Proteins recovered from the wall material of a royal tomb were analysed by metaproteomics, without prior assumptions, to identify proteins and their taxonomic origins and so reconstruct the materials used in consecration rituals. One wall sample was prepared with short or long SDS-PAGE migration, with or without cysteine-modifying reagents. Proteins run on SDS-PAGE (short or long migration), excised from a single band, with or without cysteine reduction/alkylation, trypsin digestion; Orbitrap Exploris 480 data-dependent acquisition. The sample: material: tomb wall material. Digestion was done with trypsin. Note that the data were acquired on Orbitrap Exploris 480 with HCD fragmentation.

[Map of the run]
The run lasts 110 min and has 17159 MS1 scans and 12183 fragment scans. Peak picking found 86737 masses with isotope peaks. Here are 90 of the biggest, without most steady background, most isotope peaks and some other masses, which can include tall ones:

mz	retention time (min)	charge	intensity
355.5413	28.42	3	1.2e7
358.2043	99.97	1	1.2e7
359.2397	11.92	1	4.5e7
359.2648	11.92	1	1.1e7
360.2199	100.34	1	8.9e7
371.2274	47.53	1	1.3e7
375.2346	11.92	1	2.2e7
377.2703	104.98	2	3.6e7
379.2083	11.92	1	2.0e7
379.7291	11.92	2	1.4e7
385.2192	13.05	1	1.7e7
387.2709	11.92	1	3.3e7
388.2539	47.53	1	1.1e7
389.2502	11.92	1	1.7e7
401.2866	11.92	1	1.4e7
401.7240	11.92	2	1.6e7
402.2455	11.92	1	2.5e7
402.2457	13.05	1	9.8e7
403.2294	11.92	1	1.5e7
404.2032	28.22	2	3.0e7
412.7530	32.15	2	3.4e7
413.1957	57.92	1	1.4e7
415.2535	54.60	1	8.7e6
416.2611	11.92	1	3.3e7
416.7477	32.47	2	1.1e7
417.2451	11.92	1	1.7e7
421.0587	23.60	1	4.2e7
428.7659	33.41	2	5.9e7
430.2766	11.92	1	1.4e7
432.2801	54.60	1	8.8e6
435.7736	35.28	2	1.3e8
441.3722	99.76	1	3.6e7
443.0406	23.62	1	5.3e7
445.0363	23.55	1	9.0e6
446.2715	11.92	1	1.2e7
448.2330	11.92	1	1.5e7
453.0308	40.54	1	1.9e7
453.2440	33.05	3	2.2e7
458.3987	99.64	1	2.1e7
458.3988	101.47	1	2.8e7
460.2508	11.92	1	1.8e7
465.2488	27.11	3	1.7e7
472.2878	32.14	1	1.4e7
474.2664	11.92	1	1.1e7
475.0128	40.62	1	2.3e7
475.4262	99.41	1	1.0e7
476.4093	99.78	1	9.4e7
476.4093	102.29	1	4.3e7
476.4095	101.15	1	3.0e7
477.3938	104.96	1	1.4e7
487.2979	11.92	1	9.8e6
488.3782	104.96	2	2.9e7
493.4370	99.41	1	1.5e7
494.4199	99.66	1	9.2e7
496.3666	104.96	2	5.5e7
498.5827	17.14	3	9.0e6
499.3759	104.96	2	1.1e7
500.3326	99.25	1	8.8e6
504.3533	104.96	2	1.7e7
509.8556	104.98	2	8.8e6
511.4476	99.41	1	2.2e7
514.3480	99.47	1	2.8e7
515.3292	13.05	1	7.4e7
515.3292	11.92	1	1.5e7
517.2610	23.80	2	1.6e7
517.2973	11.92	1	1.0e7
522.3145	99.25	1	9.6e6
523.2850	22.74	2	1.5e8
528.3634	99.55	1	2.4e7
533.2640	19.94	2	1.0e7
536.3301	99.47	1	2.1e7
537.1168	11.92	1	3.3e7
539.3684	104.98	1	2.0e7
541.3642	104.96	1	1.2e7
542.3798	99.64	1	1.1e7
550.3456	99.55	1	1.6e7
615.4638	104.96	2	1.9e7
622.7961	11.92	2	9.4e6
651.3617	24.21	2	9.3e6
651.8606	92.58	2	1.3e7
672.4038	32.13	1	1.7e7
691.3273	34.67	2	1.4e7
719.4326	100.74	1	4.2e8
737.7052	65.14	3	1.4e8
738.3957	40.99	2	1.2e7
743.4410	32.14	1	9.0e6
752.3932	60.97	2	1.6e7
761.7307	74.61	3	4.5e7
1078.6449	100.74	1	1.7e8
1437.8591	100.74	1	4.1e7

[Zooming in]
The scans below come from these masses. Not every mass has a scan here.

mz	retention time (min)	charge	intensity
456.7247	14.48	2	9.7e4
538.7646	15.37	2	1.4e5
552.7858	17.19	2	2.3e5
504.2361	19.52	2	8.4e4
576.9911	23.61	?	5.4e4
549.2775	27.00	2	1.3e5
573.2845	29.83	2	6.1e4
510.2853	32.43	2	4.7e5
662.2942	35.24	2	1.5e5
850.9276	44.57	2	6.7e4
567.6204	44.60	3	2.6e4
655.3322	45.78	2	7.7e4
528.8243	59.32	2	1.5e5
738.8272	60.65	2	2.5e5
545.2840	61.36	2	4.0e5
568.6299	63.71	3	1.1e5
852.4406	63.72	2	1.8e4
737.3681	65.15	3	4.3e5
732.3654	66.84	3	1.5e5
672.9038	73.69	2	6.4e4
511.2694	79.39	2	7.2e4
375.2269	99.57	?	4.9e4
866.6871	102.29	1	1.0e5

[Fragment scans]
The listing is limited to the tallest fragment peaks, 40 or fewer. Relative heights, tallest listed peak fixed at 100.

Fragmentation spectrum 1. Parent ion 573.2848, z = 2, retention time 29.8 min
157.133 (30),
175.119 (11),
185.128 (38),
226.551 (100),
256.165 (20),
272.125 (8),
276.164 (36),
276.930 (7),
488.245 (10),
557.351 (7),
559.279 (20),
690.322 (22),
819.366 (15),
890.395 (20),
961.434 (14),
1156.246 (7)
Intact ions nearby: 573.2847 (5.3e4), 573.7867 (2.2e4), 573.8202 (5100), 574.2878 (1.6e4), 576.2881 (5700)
Best match: ALAAEMAPDTR
Match probability: 0.99
Peak annotations: 175.119 -> y1 | 276.164 -> y2 | 488.245 -> y4 | 559.279 -> y5 | 690.322 -> y6 | 819.366 -> y7 | 890.395 -> y8 | 961.434 -> y9 | 185.128 -> b2 | 256.165 -> b3 | 157.133 -> a2 | 272.125 -> internal AAE

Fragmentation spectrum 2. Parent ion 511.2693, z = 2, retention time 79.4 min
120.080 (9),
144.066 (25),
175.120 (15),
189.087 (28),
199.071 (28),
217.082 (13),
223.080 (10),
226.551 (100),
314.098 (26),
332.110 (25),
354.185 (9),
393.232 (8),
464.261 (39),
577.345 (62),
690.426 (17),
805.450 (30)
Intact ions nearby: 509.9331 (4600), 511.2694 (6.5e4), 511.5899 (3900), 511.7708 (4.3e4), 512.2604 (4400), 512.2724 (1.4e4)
Best match: DTDILAAFR
Match probability: 0.98
Peak annotations: 175.120 -> y1 | 393.232 -> y3 | 464.261 -> y4 | 577.345 -> y5 | 690.426 -> y6 | 805.450 -> y7 | 217.082 -> b2 | 332.110 -> b3 | 199.071 -> b2-18 | 314.098 -> b3-18 | 189.087 -> a2 | 120.080 -> imm. F

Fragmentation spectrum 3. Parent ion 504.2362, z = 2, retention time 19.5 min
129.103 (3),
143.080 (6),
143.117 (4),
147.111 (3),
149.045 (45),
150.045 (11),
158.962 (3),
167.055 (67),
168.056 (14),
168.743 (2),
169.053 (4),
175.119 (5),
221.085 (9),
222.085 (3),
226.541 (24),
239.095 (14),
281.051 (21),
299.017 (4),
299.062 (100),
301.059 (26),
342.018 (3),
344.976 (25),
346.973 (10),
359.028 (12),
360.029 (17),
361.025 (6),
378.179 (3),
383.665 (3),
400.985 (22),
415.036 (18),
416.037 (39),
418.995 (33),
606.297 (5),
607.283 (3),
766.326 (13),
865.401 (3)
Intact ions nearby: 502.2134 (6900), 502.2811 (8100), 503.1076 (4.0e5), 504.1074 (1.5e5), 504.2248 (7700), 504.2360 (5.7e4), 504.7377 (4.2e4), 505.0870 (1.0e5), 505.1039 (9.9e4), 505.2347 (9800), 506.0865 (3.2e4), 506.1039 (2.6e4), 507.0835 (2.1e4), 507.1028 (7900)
Best match: AAVC(+57.02)DIC(+57.02)AK
Match probability: 0.80
Peak annotations: 147.111 -> y1 | 378.179 -> y3 | 606.297 -> y5 | 766.326 -> y6 | 383.665 -> y6^2 | 865.401 -> y7 | 143.080 -> b2 | 129.103 -> y1-18

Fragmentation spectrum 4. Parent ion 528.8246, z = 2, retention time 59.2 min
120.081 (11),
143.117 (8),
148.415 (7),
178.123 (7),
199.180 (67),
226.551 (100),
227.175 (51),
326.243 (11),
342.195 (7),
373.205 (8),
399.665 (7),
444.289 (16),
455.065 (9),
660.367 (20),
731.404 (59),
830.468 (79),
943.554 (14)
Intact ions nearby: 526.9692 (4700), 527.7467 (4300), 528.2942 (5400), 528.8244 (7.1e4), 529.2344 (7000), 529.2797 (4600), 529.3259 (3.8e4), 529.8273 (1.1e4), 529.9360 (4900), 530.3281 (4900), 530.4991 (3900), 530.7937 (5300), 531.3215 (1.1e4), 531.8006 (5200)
Best match: ILVATDLVGR
Match probability: 0.95
Peak annotations: 444.289 -> y4 | 660.367 -> y6 | 731.404 -> y7 | 830.468 -> y8 | 943.554 -> y9 | 227.175 -> b2 | 326.243 -> b3 | 199.180 -> a2

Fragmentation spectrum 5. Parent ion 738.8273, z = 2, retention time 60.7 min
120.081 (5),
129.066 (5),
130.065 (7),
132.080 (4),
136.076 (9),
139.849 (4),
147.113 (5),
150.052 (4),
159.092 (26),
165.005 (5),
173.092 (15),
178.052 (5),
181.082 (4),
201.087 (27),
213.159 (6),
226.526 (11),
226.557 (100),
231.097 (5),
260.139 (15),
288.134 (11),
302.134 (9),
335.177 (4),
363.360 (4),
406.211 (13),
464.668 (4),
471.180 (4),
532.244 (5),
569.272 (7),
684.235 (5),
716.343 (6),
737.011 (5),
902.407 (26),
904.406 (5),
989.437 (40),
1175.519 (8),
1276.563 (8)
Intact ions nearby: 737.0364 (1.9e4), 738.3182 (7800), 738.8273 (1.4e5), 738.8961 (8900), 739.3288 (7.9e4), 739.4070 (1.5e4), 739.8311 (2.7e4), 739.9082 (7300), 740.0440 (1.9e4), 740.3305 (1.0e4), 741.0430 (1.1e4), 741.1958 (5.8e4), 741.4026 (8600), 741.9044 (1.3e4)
Best match: AETWSGEFYC(+57.02)VK
Match probability: 0.99
Peak annotations: 147.113 -> y1 | 406.211 -> y3 | 569.272 -> y4 | 716.343 -> y5 | 902.407 -> y7 | 989.437 -> y8 | 1175.519 -> y9 | 1276.563 -> y10 | 201.087 -> b2 | 302.134 -> b3 | 173.092 -> a2 | 231.097 -> internal ET | 260.139 -> internal TW-28 | 288.134 -> internal TW | 120.081 -> imm. F | 136.076 -> imm. Y | 159.092 -> imm. W

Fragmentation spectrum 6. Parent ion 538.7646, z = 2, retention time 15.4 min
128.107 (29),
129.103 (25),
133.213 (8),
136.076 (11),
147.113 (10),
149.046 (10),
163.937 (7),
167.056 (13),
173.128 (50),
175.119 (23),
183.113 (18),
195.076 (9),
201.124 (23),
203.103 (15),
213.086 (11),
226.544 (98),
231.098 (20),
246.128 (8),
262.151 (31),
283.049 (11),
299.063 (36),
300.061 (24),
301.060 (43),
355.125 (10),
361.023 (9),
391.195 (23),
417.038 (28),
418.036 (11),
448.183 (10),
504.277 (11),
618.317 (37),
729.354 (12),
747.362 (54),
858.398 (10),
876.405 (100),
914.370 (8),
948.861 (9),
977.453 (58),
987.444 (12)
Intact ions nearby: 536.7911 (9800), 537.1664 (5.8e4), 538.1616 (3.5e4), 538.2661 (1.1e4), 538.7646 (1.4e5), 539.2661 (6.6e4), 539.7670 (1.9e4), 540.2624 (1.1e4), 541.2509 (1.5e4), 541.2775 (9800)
Best match: VTEENIESR
Match probability: 0.55
Also possible: SLEENLESR (0.45)
The evidence is split between these peptides.
Peak annotations under the best match: 175.119 -> y1 | 262.151 -> y2 | 391.195 -> y3 | 504.277 -> y4 | 618.317 -> y5 | 747.362 -> y6 | 876.405 -> y7 | 977.453 -> y8 | 201.124 -> b2 | 729.354 -> y6-18 | 858.398 -> y7-18 | 183.113 -> b2-18 | 173.128 -> a2 | 203.103 -> internal TE-28 | 213.086 -> internal TE-18 | 231.098 -> internal TE

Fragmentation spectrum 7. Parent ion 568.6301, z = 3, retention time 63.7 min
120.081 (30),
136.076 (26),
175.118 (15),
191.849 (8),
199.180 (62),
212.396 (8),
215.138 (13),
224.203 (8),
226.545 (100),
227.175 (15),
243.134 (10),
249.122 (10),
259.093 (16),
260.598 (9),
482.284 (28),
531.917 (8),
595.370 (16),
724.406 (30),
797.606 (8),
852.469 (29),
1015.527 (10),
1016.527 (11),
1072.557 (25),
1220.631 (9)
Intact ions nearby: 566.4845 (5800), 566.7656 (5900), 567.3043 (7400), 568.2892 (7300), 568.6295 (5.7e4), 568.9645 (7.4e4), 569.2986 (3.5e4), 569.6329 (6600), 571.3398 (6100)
Best match: IIEEFGYQEIGHLR
Match probability: 0.99
Peak annotations: 175.118 -> y1 | 482.284 -> y4 | 595.370 -> y5 | 724.406 -> y6 | 852.469 -> y7 | 1015.527 -> y8 | 1072.557 -> y9 | 227.175 -> b2 | 199.180 -> a2 | 215.138 -> internal IE-28 | 243.134 -> internal IE | 259.093 -> internal EE | 120.081 -> imm. F | 136.076 -> imm. Y | 1016.527 -> y8 M+1

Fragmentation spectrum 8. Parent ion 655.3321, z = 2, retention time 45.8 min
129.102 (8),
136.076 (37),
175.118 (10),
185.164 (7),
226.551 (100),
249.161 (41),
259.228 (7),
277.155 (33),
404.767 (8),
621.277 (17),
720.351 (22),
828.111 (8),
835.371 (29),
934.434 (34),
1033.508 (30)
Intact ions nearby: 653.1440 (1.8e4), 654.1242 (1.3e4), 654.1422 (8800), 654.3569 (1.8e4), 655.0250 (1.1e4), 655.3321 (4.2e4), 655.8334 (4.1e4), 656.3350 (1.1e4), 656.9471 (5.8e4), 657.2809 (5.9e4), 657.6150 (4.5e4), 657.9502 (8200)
Best match: IYVVDVGTQC(+57.02)R
Match probability: 0.99
Peak annotations: 175.118 -> y1 | 621.277 -> y5 | 720.351 -> y6 | 835.371 -> y7 | 934.434 -> y8 | 1033.508 -> y9 | 277.155 -> b2 | 249.161 -> a2 | 136.076 -> imm. Y

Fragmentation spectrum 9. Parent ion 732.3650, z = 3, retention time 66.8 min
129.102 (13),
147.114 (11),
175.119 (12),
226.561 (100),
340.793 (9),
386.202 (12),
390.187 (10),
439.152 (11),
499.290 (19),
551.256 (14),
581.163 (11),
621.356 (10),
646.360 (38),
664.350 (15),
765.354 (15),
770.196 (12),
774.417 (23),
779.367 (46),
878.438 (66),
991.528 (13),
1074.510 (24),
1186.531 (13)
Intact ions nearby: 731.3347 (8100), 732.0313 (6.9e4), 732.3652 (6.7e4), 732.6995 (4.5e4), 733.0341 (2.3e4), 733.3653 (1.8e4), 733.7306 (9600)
Best match: LPFQ(+0.98)TQDLMELVHC(+57.02)HVAR
Match probability: 0.20
Also possible: LPFQTQ(+0.98)DLMELVHC(+57.02)HVAR (0.20); LPFQTQDLMELVHC(+57.02)HVAR at M+1 (0.20)
The extra dalton could be deamidation or an isotope peak.
Peak annotations under the best match: 175.119 -> y1 | 779.367 -> y6 | 390.187 -> y6^2 | 878.438 -> y7 | 991.528 -> y8 | 1186.531 -> b10-18

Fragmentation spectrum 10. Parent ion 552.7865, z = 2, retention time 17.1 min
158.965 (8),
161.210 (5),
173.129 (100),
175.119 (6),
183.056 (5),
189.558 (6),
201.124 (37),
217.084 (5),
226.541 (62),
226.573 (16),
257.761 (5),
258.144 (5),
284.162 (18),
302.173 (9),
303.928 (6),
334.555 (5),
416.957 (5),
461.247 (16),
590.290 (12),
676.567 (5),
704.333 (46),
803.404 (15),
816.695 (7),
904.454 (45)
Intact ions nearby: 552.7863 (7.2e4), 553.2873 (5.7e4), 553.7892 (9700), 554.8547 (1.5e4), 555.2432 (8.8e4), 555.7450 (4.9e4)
Best match: SITVNEAQSR
Match probability: 0.95
Peak annotations: 175.119 -> y1 | 461.247 -> y4 | 590.290 -> y5 | 704.333 -> y6 | 803.404 -> y7 | 904.454 -> y8 | 201.124 -> b2 | 302.173 -> b3 | 284.162 -> b3-18 | 173.129 -> a2

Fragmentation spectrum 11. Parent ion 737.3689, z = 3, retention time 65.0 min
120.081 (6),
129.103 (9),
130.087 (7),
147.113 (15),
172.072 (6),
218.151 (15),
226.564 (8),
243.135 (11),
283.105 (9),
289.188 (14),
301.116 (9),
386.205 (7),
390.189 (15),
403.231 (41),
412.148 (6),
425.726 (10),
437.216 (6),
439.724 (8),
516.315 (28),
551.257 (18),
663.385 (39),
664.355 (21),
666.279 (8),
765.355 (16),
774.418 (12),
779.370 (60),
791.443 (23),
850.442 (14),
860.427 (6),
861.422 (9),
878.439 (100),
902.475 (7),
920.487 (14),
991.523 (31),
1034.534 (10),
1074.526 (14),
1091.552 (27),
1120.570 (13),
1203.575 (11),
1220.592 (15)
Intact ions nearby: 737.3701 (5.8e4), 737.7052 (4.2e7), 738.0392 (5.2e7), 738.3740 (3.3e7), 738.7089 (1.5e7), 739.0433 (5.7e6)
Best match: LPFQTQDLM(+15.99)ELVHC(+57.02)HVAR
Match probability: 0.60
Peak annotations: 779.370 -> y6 | 390.189 -> y6^2 | 878.439 -> y7 | 439.724 -> y7^2 | 991.523 -> y8 | 1120.570 -> y9 | 120.081 -> imm. F

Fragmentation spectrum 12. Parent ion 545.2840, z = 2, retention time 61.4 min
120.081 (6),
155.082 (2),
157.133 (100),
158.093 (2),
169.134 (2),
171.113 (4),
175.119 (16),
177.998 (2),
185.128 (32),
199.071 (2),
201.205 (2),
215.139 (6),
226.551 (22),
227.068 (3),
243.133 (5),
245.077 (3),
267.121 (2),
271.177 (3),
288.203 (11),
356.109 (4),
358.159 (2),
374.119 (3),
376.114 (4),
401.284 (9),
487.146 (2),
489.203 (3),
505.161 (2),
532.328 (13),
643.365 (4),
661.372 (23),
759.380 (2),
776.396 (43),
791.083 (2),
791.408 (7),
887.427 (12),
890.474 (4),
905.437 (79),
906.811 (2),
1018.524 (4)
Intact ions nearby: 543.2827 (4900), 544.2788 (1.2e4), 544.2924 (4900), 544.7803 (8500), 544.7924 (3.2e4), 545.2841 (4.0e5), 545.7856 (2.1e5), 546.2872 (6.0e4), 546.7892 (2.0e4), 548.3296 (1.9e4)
Best match: ALEN(+0.98)EMLLR
Match probability: 0.99
Peak annotations: 175.119 -> y1 | 288.203 -> y2 | 401.284 -> y3 | 532.328 -> y4 | 661.372 -> y5 | 776.396 -> y6 | 905.437 -> y7 | 1018.524 -> y8 | 185.128 -> b2 | 158.093 -> y1-17 | 271.177 -> y2-17 | 643.365 -> y5-18 | 887.427 -> y7-18 | 157.133 -> a2 | 215.139 -> internal LE-28 | 227.068 -> internal EN(+0.98)-18 | 243.133 -> internal LE | 245.077 -> internal EN(+0.98) | 356.109 -> internal EN(+0.98)E-18 | 358.159 -> internal LEN(+0.98) | 374.119 -> internal EN(+0.98)E | 376.114 -> internal N(+0.98)EM | 489.203 -> internal N(+0.98)EML | 505.161 -> internal EN(+0.98)EM

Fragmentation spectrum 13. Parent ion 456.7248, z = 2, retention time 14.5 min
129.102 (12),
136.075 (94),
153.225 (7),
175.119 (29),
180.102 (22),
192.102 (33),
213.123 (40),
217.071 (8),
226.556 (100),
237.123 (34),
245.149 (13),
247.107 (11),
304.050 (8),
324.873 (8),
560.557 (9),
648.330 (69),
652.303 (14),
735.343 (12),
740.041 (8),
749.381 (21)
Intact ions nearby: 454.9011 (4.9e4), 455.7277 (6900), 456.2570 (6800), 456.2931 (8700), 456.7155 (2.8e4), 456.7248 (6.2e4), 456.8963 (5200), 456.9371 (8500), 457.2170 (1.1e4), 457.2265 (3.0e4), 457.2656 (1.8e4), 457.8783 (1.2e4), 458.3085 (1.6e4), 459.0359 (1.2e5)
Best match: not identified

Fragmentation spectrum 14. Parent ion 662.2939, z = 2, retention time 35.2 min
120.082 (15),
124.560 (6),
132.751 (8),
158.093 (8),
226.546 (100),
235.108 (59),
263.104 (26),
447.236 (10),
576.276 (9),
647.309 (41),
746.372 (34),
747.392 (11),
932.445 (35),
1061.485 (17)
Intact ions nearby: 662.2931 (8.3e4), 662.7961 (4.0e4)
Best match: DFEGEVAETNGR
Match probability: 0.99
Peak annotations: 447.236 -> y4 | 576.276 -> y5 | 647.309 -> y6 | 746.372 -> y7 | 932.445 -> y9 | 1061.485 -> y10 | 263.104 -> b2 | 158.093 -> y1-17 | 235.108 -> a2 | 120.082 -> imm. F

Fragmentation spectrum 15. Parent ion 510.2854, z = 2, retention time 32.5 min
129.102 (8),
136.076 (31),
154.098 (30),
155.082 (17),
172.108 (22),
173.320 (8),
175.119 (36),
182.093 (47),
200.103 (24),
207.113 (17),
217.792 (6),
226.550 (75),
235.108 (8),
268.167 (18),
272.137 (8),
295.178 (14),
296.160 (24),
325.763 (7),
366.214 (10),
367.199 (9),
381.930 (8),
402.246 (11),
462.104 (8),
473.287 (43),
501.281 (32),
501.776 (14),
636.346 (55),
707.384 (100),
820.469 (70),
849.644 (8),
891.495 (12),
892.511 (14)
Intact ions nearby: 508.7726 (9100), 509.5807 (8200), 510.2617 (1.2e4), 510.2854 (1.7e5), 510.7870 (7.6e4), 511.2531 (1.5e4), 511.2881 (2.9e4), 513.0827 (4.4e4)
Best match: QAIAYALNR
Match probability: 0.99
Peak annotations: 175.119 -> y1 | 402.246 -> y3 | 473.287 -> y4 | 636.346 -> y5 | 707.384 -> y6 | 820.469 -> y7 | 200.103 -> b2 | 272.137 -> y2-17 | 182.093 -> b2-18 | 295.178 -> b3-18 | 296.160 -> b3-17 | 366.214 -> b4-18 | 367.199 -> b4-17 | 172.108 -> a2 | 501.281 -> prec-18^2 | 501.776 -> prec-17^2 | 207.113 -> internal AY-28 | 235.108 -> internal AY | 136.076 -> imm. Y

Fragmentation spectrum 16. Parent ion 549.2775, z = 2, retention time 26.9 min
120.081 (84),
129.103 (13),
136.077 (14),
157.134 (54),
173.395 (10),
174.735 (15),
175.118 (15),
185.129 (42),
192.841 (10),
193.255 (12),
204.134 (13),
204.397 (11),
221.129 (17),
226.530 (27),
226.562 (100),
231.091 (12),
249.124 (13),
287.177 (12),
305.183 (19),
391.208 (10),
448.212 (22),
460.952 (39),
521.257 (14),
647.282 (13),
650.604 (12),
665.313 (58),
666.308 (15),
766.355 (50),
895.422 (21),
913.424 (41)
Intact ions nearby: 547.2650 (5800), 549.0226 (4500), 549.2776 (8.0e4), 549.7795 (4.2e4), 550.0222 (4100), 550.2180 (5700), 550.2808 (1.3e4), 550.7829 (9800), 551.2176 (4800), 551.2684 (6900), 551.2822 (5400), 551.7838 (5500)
Best match: LAFTGSTDTGK
Match probability: 0.99
Peak annotations: 204.134 -> y2 | 305.183 -> y3 | 521.257 -> y5 | 665.313 -> y7 | 766.355 -> y8 | 913.424 -> y9 | 185.129 -> b2 | 129.103 -> y1-18 | 895.422 -> y9-18 | 448.212 -> y9-18^2 | 157.134 -> a2 | 221.129 -> internal FT-28 | 249.124 -> internal FT | 120.081 -> imm. F

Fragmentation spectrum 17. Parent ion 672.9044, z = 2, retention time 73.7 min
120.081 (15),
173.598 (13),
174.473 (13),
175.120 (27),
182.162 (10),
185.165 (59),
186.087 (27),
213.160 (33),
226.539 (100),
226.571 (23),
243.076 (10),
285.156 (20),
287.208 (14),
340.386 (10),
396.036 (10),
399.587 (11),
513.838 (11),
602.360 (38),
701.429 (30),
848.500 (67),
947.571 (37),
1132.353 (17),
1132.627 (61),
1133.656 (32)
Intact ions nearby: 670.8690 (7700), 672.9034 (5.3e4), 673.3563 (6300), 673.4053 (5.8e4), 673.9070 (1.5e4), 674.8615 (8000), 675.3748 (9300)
Best match: LVGQVFVGGSILR
Match probability: 0.90
Also possible: LVGQVFLGGSIVR (0.10)
The evidence is split between these peptides.
Peak annotations under the best match: 175.120 -> y1 | 602.360 -> y6 | 701.429 -> y7 | 848.500 -> y8 | 947.571 -> y9 | 213.160 -> b2 | 185.165 -> a2 | 186.087 -> internal GQ | 285.156 -> internal VGQ | 120.081 -> imm. F

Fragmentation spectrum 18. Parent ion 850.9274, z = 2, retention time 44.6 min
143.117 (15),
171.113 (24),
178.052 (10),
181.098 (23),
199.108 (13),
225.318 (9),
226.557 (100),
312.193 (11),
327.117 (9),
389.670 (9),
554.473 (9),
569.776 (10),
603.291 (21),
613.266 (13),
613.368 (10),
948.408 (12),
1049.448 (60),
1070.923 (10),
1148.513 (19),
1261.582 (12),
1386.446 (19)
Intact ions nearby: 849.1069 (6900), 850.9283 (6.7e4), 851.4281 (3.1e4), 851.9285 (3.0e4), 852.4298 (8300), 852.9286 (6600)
Best match: AVAPTLVTC(+57.02)ANPAC(+57.02)GAK
Match probability: 0.90
Peak annotations: 603.291 -> y6 | 948.408 -> y9 | 1049.448 -> y10 | 1148.513 -> y11 | 1261.582 -> y12 | 171.113 -> b2 | 143.117 -> a2 | 312.193 -> internal PTL

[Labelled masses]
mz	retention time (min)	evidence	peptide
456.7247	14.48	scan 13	no label
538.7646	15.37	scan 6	VTEENIESR (uncertain)
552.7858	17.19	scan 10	SITVNEAQSR
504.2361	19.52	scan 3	AAVC(+57.02)DIC(+57.02)AK (uncertain)
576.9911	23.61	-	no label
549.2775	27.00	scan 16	LAFTGSTDTGK
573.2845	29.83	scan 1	ALAAEMAPDTR
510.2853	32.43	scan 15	QAIAYALNR
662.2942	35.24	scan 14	DFEGEVAETNGR
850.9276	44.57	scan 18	AVAPTLVTC(+57.02)ANPAC(+57.02)GAK
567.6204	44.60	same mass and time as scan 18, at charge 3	AVAPTLVTC(+57.02)ANPAC(+57.02)GAK
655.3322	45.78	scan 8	IYVVDVGTQC(+57.02)R
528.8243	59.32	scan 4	ILVATDLVGR
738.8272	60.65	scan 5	AETWSGEFYC(+57.02)VK
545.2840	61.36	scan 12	ALEN(+0.98)EMLLR
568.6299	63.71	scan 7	IIEEFGYQEIGHLR
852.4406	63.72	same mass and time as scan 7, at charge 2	IIEEFGYQEIGHLR
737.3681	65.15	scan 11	LPFQTQDLM(+15.99)ELVHC(+57.02)HVAR (uncertain)
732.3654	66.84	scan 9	LPFQ(+0.98)TQDLMELVHC(+57.02)HVAR (only a guess)
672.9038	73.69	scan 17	LVGQVFVGGSILR
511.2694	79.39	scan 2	DTDILAAFR
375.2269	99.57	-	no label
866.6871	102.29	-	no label